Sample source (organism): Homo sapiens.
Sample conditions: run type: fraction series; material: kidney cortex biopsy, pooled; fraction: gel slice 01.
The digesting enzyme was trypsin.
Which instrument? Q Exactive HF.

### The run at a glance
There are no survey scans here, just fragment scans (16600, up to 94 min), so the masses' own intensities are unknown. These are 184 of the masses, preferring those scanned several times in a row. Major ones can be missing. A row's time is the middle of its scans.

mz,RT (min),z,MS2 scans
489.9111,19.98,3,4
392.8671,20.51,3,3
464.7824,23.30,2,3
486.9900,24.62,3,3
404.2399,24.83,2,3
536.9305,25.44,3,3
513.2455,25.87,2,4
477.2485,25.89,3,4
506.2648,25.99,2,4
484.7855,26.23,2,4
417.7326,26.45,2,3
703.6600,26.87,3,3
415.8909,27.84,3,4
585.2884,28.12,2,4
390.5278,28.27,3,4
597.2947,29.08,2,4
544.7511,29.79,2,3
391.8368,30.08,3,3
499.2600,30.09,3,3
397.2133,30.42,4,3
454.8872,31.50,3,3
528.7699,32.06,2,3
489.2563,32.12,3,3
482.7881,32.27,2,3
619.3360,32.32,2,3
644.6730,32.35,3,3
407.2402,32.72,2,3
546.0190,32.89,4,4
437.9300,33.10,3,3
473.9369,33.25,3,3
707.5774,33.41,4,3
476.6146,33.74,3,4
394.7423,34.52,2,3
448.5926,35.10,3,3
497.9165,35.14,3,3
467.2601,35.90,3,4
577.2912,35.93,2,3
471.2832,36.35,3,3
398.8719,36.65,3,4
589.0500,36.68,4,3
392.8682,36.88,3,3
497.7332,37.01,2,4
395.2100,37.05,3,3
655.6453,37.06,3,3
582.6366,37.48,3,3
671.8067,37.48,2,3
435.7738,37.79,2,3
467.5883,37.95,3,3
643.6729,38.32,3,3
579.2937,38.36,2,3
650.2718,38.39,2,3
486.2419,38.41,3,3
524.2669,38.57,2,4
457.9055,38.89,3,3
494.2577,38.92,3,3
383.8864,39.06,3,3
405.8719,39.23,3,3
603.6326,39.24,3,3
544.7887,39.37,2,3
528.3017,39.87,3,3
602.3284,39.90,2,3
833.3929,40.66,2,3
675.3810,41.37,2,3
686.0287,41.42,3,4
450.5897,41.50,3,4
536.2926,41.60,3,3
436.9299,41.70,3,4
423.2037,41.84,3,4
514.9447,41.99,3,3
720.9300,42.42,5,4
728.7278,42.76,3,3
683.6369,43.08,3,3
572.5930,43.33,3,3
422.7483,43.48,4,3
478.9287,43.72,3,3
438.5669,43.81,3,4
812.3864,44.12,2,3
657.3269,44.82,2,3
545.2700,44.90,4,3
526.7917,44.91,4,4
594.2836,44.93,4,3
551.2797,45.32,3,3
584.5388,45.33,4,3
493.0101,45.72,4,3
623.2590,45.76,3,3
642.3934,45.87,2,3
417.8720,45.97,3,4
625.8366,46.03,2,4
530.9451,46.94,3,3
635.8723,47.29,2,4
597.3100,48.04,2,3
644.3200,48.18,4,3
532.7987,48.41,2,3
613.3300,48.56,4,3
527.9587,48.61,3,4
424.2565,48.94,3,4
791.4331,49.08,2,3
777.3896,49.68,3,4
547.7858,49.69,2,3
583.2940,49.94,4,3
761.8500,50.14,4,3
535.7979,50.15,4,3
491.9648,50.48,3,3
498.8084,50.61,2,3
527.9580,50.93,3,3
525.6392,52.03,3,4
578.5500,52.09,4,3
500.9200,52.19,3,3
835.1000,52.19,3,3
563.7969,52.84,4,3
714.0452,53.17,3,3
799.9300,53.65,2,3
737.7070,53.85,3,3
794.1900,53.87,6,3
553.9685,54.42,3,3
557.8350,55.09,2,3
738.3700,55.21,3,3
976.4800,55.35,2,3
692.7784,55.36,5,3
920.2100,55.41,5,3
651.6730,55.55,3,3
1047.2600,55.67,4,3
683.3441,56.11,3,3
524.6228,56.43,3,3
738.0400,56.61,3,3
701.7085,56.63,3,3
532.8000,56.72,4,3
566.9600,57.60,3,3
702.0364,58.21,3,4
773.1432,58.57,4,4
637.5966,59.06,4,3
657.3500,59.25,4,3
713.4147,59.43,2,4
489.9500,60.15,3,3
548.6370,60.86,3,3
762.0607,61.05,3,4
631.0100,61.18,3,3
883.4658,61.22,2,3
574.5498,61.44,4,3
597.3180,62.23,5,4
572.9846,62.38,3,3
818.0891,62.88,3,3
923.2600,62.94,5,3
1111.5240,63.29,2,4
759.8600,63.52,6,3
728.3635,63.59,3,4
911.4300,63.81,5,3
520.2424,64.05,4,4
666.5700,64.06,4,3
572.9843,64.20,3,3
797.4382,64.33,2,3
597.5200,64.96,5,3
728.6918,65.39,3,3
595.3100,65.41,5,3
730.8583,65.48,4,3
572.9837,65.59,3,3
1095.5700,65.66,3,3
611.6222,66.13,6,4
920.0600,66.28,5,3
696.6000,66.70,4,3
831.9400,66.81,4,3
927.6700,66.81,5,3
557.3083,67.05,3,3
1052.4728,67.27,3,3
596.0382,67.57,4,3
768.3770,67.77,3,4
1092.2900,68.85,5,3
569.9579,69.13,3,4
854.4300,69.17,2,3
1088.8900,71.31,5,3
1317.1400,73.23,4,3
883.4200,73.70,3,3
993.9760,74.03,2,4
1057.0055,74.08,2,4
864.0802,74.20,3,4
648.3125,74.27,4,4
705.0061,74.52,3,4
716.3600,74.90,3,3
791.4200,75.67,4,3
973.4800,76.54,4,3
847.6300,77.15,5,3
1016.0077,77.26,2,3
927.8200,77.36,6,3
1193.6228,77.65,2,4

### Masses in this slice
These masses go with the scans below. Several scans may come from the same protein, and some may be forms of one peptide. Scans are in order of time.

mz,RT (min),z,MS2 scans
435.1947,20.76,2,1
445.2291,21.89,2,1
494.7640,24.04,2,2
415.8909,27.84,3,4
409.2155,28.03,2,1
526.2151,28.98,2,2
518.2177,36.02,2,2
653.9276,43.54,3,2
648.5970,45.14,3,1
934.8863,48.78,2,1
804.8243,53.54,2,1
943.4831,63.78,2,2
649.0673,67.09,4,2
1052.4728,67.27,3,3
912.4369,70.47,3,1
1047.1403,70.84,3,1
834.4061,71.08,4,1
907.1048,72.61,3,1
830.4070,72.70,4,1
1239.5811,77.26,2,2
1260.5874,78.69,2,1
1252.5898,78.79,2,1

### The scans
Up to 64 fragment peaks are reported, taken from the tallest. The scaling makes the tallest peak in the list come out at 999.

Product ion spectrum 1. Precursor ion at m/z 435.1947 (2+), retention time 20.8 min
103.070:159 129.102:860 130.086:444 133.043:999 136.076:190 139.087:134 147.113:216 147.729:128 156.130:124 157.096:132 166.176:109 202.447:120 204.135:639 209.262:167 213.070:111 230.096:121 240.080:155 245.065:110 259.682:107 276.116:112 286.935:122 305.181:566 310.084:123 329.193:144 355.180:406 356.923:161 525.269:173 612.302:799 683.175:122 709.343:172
Putative IDs:
1. C[+57.0215]PSGYTGK: 99%
Explained peaks:
133.043,a1
129.102,y1-18
612.302,y6
204.135,y2
305.181,y3
130.086,y1-17
355.180,y7^2+
147.113,y1
136.076,immonium Y
525.269,y5
709.343,y7
240.080,b2-18
230.096,a2

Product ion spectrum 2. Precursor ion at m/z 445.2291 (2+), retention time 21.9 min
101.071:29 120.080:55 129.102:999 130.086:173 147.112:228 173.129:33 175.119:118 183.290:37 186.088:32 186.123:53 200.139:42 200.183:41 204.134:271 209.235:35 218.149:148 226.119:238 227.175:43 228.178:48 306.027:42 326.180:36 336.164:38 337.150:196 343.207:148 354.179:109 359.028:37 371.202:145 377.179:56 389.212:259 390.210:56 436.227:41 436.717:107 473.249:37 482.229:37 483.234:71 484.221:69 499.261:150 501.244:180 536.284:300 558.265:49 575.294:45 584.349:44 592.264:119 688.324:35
Putative IDs:
1. [-17.0265]-QNKFGQGK: 85%
Explained peaks:
129.102,y1-18
536.284,y5
204.134,y2
389.212,y4
147.112,y1
337.150,b3-17
501.244,b4
130.086,y1-17
354.179,b3
436.717,precursor-17^2+
483.234,b4-18
484.221,b4-17
120.080,immonium F
186.123,y2-18
558.265,b5
436.227,precursor-18^2+
336.164,b3-18
473.249,a4
326.180,a3
186.088,internal-GQ
101.071,immonium Q
Probably mixed in: RVDQLKSDQSR [z=3] - y1 175.119, b3 371.202, y3 390.210, b4 499.261, y5 592.264

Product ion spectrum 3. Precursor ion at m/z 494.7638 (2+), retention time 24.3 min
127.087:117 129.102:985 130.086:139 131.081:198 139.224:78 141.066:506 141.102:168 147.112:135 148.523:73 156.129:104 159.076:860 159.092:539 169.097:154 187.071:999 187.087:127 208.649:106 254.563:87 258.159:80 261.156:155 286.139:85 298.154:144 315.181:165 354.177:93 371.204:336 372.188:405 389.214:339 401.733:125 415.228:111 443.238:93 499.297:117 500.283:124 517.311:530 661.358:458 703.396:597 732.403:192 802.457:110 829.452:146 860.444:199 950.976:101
Putative IDs:
1. GEVWKQNK: 99%
Explained peaks:
187.071,b2
129.102,y1-18
159.076,a2
703.396,y5
159.092,immonium W
517.311,y4
372.188,y3-17
389.214,y3
371.204,y3-18
315.181,internal-WK
261.156,y2
130.086,y1-17
147.112,y1
401.733,y6^2+
500.283,y4-17
499.297,y4-18
802.457,y6
443.238,internal-WKQ
286.139,b3

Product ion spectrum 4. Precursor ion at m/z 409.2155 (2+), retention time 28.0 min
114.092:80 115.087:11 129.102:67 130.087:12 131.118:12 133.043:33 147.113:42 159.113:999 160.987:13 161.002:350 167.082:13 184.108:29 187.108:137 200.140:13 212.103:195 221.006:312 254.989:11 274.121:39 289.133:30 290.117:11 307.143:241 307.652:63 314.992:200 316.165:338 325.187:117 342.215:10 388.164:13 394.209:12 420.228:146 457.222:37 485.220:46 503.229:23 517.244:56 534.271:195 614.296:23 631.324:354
Putative IDs:
1. SVPNLC[+57.0215]K: 99%
Explained peaks:
159.113,a2
631.324,y5
316.165,y5^2+
307.143,y2
212.103,internal-PN
534.271,y4
420.228,y3
187.108,b2
325.187,internal-PNL
129.102,y1-18
307.652,y5-17^2+
517.244,y4-17
485.220,internal-PNLC[+57.0215]
147.113,y1
274.121,internal-LC[+57.0215]
133.043,immonium C(cam)
289.133,y2-18
184.108,internal-PN-28
614.296,y5-17
388.164,internal-NLC[+57.0215]
130.087,y1-17
290.117,y2-17

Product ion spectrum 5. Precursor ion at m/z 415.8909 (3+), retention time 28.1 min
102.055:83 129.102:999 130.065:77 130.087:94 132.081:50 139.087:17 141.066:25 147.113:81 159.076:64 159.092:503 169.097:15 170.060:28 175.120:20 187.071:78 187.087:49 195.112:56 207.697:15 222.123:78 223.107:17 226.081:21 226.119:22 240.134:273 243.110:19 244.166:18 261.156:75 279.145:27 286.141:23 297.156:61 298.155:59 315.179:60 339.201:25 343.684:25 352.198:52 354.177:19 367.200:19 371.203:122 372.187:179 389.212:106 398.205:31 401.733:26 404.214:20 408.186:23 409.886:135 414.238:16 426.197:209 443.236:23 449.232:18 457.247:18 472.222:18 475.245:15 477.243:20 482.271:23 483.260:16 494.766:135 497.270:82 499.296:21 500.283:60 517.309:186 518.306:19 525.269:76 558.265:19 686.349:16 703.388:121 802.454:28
Compared with scan 3, the neutral mass is about 257.14 Da heavier. Shared peaks include that scan's y1, y2, y3, y4, y5, y6 and y6^2+.
Putative IDs:
1. EKGEVWKQNK: 99%
Explained peaks:
129.102,y1-18
159.092,immonium W
240.134,b2-18
426.197,b4-18
517.309,y4
372.187,y3-17
409.886,precursor-18^3+
494.766,y8^2+
371.203,y3-18
703.388,y5
389.212,y3
130.087,y1-17
102.055,a1
147.113,y1
187.071,internal-GE
525.269,b5-18
261.156,y2
159.076,internal-GE-28
297.156,b3-18
500.283,y4-17
315.179,internal-WK
195.112,y3^2+
352.198,y5^2+
802.454,y6
401.733,y6^2+
343.684,y5-17^2+
286.141,internal-GEV
499.296,y4-18
243.110,internal-QN
457.247,y7-18^2+
472.222,internal-GEVW
414.238,internal-KGEV

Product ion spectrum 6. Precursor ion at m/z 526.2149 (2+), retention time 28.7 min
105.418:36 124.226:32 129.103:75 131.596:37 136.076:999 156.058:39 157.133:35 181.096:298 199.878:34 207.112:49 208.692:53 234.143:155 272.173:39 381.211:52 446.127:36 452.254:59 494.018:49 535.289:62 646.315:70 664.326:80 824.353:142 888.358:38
Putative IDs:
1. YC[+57.0215]EM[+15.9949]AFSK: 99%
Explained peaks:
136.076,immonium Y
234.143,y2
664.326,y6-64
129.103,y1-18
535.289,y5-64
452.254,y4
381.211,y3
888.358,y7

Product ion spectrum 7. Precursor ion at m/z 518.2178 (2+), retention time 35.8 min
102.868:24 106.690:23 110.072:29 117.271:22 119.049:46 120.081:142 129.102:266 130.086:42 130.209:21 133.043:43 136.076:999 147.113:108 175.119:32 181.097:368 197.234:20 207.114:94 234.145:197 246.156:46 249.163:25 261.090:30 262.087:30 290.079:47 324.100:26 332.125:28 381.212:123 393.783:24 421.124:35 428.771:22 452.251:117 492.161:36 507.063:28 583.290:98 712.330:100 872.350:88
Relative to scan 6, the neutral mass is about 15.99 Da lighter. Shared peaks include that scan's y2, y3 and y4. Shifted by that mass: scan 6's y7 to 872.350.
Putative IDs:
1. YC[+57.0215]EMAFSK: 99%
Explained peaks:
136.076,immonium Y
129.102,y1-18
234.145,y2
120.081,immonium F
381.212,y3
452.251,y4
147.113,y1
712.330,y6
583.290,y5
872.350,y7
290.079,internal-C[+57.0215]E
133.043,immonium C(cam)
130.086,y1-17
261.090,internal-EM
262.087,internal-C[+57.0215]E-28
332.125,internal-EMA
324.100,b2

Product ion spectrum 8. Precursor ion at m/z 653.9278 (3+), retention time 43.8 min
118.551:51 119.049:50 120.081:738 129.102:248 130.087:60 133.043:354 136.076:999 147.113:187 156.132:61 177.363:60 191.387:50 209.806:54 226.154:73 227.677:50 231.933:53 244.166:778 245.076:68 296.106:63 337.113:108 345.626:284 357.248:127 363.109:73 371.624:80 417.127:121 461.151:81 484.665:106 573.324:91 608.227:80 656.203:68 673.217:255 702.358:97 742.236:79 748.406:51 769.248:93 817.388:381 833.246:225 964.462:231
Putative IDs:
1. C[+57.0215]M[+15.9949]HGGNC[+57.0215]YFDETDLPK: 99%
Explained peaks:
136.076,immonium Y
244.166,y2
120.081,immonium F
817.388,y7
133.043,a1
673.217,b6
129.102,y1-18
964.462,y8
833.246,b7
147.113,y1
357.248,y3
417.127,b7^2+
337.113,b6^2+
702.358,y6
769.248,b7-64
573.324,y5
461.151,internal-DETD
226.154,y2-18
245.076,internal-DE
130.087,y1-17

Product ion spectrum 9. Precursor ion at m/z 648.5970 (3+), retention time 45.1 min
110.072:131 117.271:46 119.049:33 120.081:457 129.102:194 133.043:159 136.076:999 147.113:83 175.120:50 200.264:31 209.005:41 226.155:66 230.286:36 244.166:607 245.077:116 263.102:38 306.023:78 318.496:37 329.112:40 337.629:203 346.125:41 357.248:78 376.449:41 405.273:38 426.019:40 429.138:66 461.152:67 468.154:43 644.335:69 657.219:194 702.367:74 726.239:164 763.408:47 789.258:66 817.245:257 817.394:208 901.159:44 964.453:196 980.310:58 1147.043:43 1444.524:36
Against scan 8, this peptide measures about 15.99 Da lighter. The peaks in common include scan 8's y1, y2, y3, y6, y7 and y8. Shifted by that mass, divided by the ion's charge: scan 8's b6 to 657.219, b6^2+ to 329.112, b7 to 817.245.
Putative IDs:
1. C[+57.0215]MHGGNC[+57.0215]YFDETDLPK: 99%
Explained peaks:
136.076,immonium Y
244.166,y2
120.081,immonium F
817.245,b7
817.394,y7
964.453,y8
657.219,b6
129.102,y1-18
133.043,a1
110.072,immonium H
245.077,internal-DE
147.113,y1
357.248,y3
702.367,y6
461.152,internal-DETD
226.155,y2-18
429.138,b3
789.258,a7
980.310,b8
468.154,b4-18
346.125,internal-DET
329.112,b6^2+
263.102,internal-FD

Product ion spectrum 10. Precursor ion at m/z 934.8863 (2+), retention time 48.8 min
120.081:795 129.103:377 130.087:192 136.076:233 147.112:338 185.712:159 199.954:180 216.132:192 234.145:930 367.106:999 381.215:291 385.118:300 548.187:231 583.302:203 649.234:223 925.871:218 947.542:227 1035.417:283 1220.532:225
Compared with scan 7, this peptide measures about 833.34 Da heavier. The peaks in common include that scan's y1, y2, y3 and y5.
Putative IDs:
1. C[+39.9949]PSGYTGKYC[+57.0215]EMAFSK: 70%
Explained peaks:
367.106,b4-18
234.145,y2
120.081,immonium F
129.103,y1-18
147.112,y1
385.118,b4
381.215,y3
1035.417,y8
136.076,immonium Y
548.187,b5
1220.532,y10
649.234,b6
925.871,precursor-18^2+
583.302,y5
216.132,y2-18
130.087,y1-17

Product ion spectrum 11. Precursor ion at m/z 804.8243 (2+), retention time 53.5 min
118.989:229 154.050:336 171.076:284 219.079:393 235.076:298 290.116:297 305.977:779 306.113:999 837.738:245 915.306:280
Putative IDs:
1. SMAMSEDFVM[+15.9949]EMGK: 20%
2. SMAMSEDFVMEM[+15.9949]GK: 20%
3. SM[+15.9949]AMSEDFVMEMGK: 10%
4. SMAM[+15.9949]SEDFVMEMGK: 5%
The doubt is over which residue is modified.
Explained peaks (first sequence):
219.079,b2
290.116,b3

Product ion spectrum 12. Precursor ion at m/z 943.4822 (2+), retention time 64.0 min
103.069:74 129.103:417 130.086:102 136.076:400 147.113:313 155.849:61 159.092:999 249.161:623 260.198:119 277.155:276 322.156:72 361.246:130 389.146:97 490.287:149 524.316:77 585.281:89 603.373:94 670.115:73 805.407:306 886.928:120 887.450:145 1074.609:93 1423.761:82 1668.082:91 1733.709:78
Putative IDs:
1. IYWSDFKEDVIETIK: 99%
Explained peaks:
159.092,immonium W
249.161,a2
129.103,y1-18
136.076,immonium Y
147.113,y1
805.407,y13^2+
277.155,b2
490.287,y4
361.246,y3
260.198,y2
130.086,y1-17
389.146,internal-WSD
603.373,y5
1074.609,y9

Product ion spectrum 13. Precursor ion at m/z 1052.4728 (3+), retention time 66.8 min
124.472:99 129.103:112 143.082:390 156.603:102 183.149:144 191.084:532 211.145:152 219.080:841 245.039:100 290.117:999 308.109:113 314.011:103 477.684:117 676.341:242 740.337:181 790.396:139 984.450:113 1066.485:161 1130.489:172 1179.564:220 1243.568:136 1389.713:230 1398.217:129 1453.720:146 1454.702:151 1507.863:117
Putative IDs:
1. SMAMSEDFVMEMGKQPIIFENPM[+15.9949]YSAR: 60%
Explained peaks:
290.117,b3
219.080,b2
191.084,a2
676.341,y6-64
1389.713,y12-64
740.337,y6
1130.489,y9
211.145,internal-PI
1453.720,y12
183.149,internal-PI-28
1243.568,y10

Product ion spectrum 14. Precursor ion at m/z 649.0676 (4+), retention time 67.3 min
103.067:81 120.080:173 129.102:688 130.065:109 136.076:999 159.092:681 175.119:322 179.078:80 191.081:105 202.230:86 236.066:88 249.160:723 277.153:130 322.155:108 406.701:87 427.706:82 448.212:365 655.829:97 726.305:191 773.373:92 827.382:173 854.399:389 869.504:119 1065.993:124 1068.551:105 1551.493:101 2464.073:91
Putative IDs:
1. IYWSDFKEDVIETIKYDGTDR: 90%
Explained peaks:
136.076,immonium Y
249.160,a2
159.092,immonium W
854.399,y7
448.212,y4
175.119,y1
726.305,y6
827.382,y20^3+
120.080,immonium F
277.153,b2
1065.993,y18^2+
655.829,y11^2+
427.706,y7^2+

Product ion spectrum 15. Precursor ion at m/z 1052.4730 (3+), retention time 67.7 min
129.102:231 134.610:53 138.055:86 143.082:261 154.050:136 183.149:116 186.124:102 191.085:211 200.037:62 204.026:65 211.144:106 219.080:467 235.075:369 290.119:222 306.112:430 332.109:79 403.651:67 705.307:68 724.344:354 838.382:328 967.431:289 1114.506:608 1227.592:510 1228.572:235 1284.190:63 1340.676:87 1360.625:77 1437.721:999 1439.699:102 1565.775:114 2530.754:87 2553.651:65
Putative IDs:
1. SM[+15.9949]AMSEDFVMEMGKQPIIFENPMYSAR: 30%
2. SMAMSEDFVM[+15.9949]EMGKQPIIFENPMYSAR: 25%
3. SMAMSEDFVMEM[+15.9949]GKQPIIFENPMYSAR: 20%
4. SMAM[+15.9949]SEDFVMEMGKQPIIFENPMYSAR: 15%
The doubt is over which residue is modified.
Explained peaks (first sequence):
1437.721,y12
1114.506,y9
1227.592,y10
219.080,internal-M[+15.9949]A
306.112,b3
235.075,b2
724.344,y6
838.382,y7
967.431,y8
290.119,internal-AMS
191.085,internal-M[+15.9949]A-28
183.149,internal-PI-28
1565.775,y13
211.144,internal-PI
186.124,internal-GK
1340.676,y11
332.109,internal-SED

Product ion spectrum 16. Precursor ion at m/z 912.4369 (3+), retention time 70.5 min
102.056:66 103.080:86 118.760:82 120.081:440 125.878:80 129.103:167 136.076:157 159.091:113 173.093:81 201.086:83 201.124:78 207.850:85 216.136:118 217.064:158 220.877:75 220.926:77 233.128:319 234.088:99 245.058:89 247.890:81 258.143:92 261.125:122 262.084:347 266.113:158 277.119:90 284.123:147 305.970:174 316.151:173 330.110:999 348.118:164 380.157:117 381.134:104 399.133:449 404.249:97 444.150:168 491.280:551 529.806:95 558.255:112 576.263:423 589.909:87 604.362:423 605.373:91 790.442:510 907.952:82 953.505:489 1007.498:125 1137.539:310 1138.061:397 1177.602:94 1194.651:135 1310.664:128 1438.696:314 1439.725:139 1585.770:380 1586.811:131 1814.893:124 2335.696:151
Putative IDs:
1. EAM[+15.9949]NPYSLDIFEDQLYWISKEK: 99%
Explained peaks:
330.110,b3-18
491.280,y4
790.442,y6
953.505,y7
120.081,immonium F
604.362,y5
576.263,internal-PYSLD
1585.770,y12
262.084,internal-M[+15.9949]N
316.151,internal-SLD
444.150,b4-18
129.103,y1-18
348.118,b3
136.076,immonium Y
284.123,b3-64
1194.651,y9
1007.498,y16^2+
159.091,immonium W
234.088,internal-M[+15.9949]N-28
404.249,y3
258.143,y2-18
277.119,internal-FE
201.086,b2
173.093,a2
102.056,a1

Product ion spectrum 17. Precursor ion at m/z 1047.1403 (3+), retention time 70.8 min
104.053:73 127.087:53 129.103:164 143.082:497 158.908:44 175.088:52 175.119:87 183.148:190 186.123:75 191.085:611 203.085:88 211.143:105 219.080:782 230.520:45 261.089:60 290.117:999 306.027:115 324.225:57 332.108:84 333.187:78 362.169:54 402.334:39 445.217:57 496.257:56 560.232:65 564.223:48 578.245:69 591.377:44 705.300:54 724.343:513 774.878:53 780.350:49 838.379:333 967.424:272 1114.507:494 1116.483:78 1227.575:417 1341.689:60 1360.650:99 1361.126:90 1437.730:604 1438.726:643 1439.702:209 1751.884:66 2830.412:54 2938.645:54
Putative IDs:
1. SMAMSEDFVMEMGKQPIIFENPMYSAR: 90%
Explained peaks:
290.117,b3
219.080,b2
1438.726,y12 M+1
191.085,a2
1437.730,y12
724.343,y6
1114.507,y9
1227.575,y10
838.379,y7
967.424,y8
183.148,internal-PI-28
211.143,internal-PI
203.085,internal-MA
175.119,y1
332.108,internal-SED
333.187,y3
186.123,internal-GK
104.053,immonium M
261.089,internal-ME
496.257,y4
362.169,internal-DFV
774.878,y13-17^2+
175.088,internal-MA-28

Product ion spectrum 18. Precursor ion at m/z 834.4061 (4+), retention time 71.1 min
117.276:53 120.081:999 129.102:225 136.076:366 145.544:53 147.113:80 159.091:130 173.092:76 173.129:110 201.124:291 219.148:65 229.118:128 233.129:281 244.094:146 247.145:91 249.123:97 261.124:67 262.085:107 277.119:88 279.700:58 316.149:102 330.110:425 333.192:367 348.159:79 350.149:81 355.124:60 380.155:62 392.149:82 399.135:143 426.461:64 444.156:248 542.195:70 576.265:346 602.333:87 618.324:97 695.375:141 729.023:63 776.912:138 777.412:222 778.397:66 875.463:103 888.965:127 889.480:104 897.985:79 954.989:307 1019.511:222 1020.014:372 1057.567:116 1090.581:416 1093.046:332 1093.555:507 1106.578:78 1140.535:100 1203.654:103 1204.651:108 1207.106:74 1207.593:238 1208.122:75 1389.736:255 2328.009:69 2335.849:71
Compared with scan 16, this peptide measures about 599.31 Da heavier. Shifted by that mass: that scan's y4 to 1090.581 (y9 here), y5 to 1203.654 (y10 here), y6 to 1389.736 (y11 here).
Putative IDs:
1. EAM[+15.9949]NPYSLDIFEDQLYWISKEKGEVWK: 90%
Explained peaks:
120.081,immonium F
1093.555,y17^2+ M+1
330.110,b3-18
1090.581,y9
1020.014,y16^2+ M+1
333.192,y2
136.076,immonium Y
576.265,internal-PYSLD
1093.046,y17^2+
954.989,y15^2+
201.124,internal-SL
233.129,internal-PY-28
1389.736,y11
444.156,b4-18
129.102,y1-18
777.412,y12^2+ M+1
1019.511,y16^2+
695.375,y11^2+
776.912,y12^2+
159.091,immonium W
229.118,internal-LD
888.965,y14-17^2+
173.129,internal-SL-28
1204.651,y10 M+1
262.085,internal-M[+15.9949]N
875.463,y7
1203.654,y10
316.149,internal-SLD
618.324,y5
249.123,internal-FE-28
277.119,internal-FE
602.333,y10^2+
350.149,internal-YW
147.113,y1
173.092,a2
1207.106,y19^2+
542.195,b5-17
261.124,internal-PY
729.023,y17^3+

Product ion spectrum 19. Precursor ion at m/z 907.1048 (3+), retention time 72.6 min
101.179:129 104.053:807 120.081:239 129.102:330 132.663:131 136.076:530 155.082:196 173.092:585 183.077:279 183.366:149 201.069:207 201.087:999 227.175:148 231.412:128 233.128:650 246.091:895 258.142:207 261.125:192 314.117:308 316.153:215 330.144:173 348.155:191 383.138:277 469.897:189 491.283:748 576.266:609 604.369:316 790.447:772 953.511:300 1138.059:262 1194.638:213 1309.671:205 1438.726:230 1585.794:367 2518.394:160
Relative to scan 16, the neutral mass is about 16.00 Da lighter. Recurring here: that scan's b2, y4, y5, y6, y7, y9 and y12.
Putative IDs:
1. EAMNPYSLDIFEDQLYWISKEK: 90%
Explained peaks:
201.087,b2
246.091,internal-MN
104.053,immonium M
790.447,y6
491.283,y4
233.128,internal-PY-28
576.266,internal-PYSLD
173.092,a2
136.076,immonium Y
1585.794,y12
129.102,y1-18
604.369,y5
314.117,b3-18
953.511,y7
183.077,b2-18
120.081,immonium F
1438.726,y11
316.153,internal-SLD
1194.638,y9
258.142,y2-18
1309.671,y10
261.125,internal-PY
348.155,internal-PYS
330.144,internal-PYS-18

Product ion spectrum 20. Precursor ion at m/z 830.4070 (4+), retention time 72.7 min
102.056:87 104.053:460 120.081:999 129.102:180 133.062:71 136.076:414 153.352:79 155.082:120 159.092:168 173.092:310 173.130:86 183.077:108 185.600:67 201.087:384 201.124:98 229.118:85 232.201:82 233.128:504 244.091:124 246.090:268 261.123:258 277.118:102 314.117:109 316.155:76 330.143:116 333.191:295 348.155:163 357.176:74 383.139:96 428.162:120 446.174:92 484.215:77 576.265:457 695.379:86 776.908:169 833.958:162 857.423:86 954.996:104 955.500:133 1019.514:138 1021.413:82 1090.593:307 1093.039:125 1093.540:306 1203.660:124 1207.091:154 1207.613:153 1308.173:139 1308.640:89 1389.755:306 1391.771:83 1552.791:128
Against scan 18, the neutral mass is about 16.00 Da lighter. The peaks in common include that scan's y10, y11, y11^2+, y12^2+, y15^2+, y16^2+, y17^2+ and y19^2+.
Putative IDs:
1. EAMNPYSLDIFEDQLYWISKEKGEVWK: 90%
Explained peaks:
120.081,immonium F
233.128,internal-PY-28
104.053,immonium M
576.265,internal-PYSLD
136.076,immonium Y
201.087,b2
173.092,a2
1090.593,y9
1389.755,y11
1093.540,y17^2+ M+1
333.191,y2
246.090,internal-MN
261.123,internal-PY
129.102,y1-18
776.908,y12^2+
159.092,immonium W
348.155,internal-PYS
1207.091,y19^2+
1019.514,y16^2+
955.500,y15^2+ M+1
1552.791,y12
1093.039,y17^2+
1203.660,y10
244.091,internal-DQ
428.162,b4-18
330.143,internal-PYS-18
314.117,b3-18
183.077,b2-18
954.996,y15^2+
277.118,internal-FE
201.124,internal-SL
446.174,b4
102.056,a1
695.379,y11^2+
229.118,internal-LD
1021.413,b9
357.176,internal-DQL

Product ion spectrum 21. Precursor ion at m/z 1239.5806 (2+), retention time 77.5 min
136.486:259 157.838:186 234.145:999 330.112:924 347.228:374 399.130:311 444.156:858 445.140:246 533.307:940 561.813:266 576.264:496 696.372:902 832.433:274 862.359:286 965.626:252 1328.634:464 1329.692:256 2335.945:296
Compared with scan 16, the neutral mass is about 257.14 Da lighter. Moved by the same mass: scan 16's y4 to 234.145 (y2 here), y5 to 347.228 (y3 here), y6 to 533.307 (y4 here), y7 to 696.372 (y5 here).
Putative IDs:
1. EAM[+15.9949]NPYSLDIFEDQLYWISK: 90%
Explained peaks:
234.145,y2
533.307,y4
330.112,b3-18
696.372,y5
444.156,b4-18
576.264,internal-PYSLD
347.228,y3
445.140,b4-17

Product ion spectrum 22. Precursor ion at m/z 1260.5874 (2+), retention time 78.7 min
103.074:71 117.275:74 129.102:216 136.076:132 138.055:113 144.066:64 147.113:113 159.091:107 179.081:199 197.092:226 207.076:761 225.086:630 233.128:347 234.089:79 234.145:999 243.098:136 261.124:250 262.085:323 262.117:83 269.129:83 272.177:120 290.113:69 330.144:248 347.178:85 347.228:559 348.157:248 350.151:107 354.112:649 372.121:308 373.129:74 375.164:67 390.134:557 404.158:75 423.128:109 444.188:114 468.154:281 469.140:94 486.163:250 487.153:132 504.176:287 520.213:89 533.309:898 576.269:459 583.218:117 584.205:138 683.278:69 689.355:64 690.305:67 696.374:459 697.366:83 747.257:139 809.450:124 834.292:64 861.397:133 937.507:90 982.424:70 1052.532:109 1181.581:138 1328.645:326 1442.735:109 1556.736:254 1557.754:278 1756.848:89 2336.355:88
Relative to scan 21, the neutral mass is about 42.01 Da heavier. The peaks in common include scan 21's y2, y3, y4 and y5.
Putative IDs:
1. [+42.0106]-EAM[+15.9949]NPYSLDIFEDQLYWISK: 70%
Explained peaks:
234.145,y2
533.309,y4
225.086,b2-18
347.228,y3
390.134,b3
696.374,y5
576.269,internal-PYSLD
233.128,internal-PY-28
1328.645,y10
262.085,internal-M[+15.9949]N
372.121,b3-18
504.176,b4
1556.736,y12
261.124,internal-PY
486.163,b4-18
330.144,internal-PYS-18
348.157,internal-PYS
129.102,y1-18
747.257,b6-17
584.205,b5-17
1181.581,y9
243.098,b2
487.153,b4-17
136.076,immonium Y
809.450,y6
583.218,b5-18
147.113,y1
1052.532,y8
159.091,immonium W
350.151,internal-YW
937.507,y7
1756.848,y14
234.089,internal-M[+15.9949]N-28
375.164,internal-NPY
144.066,a1
834.292,b7-17

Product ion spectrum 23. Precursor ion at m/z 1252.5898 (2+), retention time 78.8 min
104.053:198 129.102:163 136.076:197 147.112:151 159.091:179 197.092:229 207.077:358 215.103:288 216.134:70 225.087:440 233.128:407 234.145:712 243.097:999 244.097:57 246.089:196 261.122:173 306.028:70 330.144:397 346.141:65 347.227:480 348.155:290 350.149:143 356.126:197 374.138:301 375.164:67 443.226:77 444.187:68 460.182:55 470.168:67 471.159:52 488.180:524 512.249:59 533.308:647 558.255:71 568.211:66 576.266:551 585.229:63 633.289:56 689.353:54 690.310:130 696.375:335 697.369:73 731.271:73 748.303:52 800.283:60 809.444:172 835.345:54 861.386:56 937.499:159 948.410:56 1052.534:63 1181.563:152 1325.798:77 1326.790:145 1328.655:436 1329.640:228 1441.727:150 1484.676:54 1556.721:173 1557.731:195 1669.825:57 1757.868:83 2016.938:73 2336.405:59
Compared with scan 21, the neutral mass is about 26.02 Da heavier. Shared peaks include scan 21's y2, y3, y4 and y5.
Putative IDs:
1. [+42.0106]-EAMNPYSLDIFEDQLYWISK: 75%
Explained peaks:
243.097,b2
234.145,y2
533.308,y4
576.266,internal-PYSLD
488.180,b4
347.227,y3
225.087,b2-18
1328.655,y10
233.128,internal-PY-28
330.144,internal-PYS-18
696.375,y5
374.138,b3
348.155,internal-PYS
215.103,a2
104.053,immonium M
136.076,immonium Y
356.126,b3-18
246.089,internal-MN
159.091,immonium W
261.122,internal-PY
809.444,y6
129.102,y1-18
937.499,y7
1181.563,y9
147.112,y1
1441.727,y11
350.149,internal-YW
731.271,b6-17
216.134,y2-18
375.164,internal-NPY
470.168,b4-18
568.211,b5-17
346.141,a3
1052.534,y8
585.229,b5
1669.825,y13
948.410,b8
460.182,a4
835.345,b7
689.353,internal-PYSLDI
748.303,b6
471.159,b4-17

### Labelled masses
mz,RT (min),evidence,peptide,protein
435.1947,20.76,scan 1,C[+57.0215]PSGYTGK,LRP2
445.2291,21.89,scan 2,[-17.0265]-QNKFGQGK,LRP2
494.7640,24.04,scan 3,GEVWKQNK,LRP2
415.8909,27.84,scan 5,EKGEVWKQNK,LRP2
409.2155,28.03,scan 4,SVPNLC[+57.0215]K,LRP2
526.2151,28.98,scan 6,YC[+57.0215]EM[+15.9949]AFSK,LRP2
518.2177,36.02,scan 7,YC[+57.0215]EMAFSK,LRP2
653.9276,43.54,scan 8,C[+57.0215]M[+15.9949]HGGNC[+57.0215]YFDETDLPK,LRP2
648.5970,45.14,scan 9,C[+57.0215]MHGGNC[+57.0215]YFDETDLPK,LRP2
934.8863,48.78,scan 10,C[+39.9949]PSGYTGKYC[+57.0215]EMAFSK (uncertain),"LRP2, if the peptide is right"
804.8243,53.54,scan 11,SMAMSEDFVM[+15.9949]EMGK (only a guess),"LRP2, if the peptide is right"
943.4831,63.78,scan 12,IYWSDFKEDVIETIK,LRP2
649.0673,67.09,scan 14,IYWSDFKEDVIETIKYDGTDR,LRP2
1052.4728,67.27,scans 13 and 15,SMAMSEDFVMEMGKQPIIFENPM[+15.9949]YSAR (uncertain),"LRP2, if the peptide is right"
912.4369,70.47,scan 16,EAM[+15.9949]NPYSLDIFEDQLYWISKEK,LRP2
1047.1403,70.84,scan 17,SMAMSEDFVMEMGKQPIIFENPMYSAR,LRP2
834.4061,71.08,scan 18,EAM[+15.9949]NPYSLDIFEDQLYWISKEKGEVWK,LRP2
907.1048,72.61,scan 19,EAMNPYSLDIFEDQLYWISKEK,LRP2
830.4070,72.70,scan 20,EAMNPYSLDIFEDQLYWISKEKGEVWK,LRP2
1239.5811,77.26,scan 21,EAM[+15.9949]NPYSLDIFEDQLYWISK,LRP2
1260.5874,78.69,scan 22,[+42.0106]-EAM[+15.9949]NPYSLDIFEDQLYWISK (uncertain),"LRP2, if the peptide is right"
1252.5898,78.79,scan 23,[+42.0106]-EAMNPYSLDIFEDQLYWISK (uncertain),"LRP2, if the peptide is right"

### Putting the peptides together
- Scans 1, 2, 3, 4, 5, 6, 7, 8, 9, 12, 14, 15, 16, 17, 18, 19, 20 and 21: 13 peptides of Low-density lipoprotein receptor-related protein 2 (LRP2, P98164). These scans cover residues 4244-4264, 4270-4304, 4329-4335, 4383-4398, 4401-4416 and 4503-4529 of its 4655 residues. Scans 10, 11, 13, 22 and 23 may belong here too.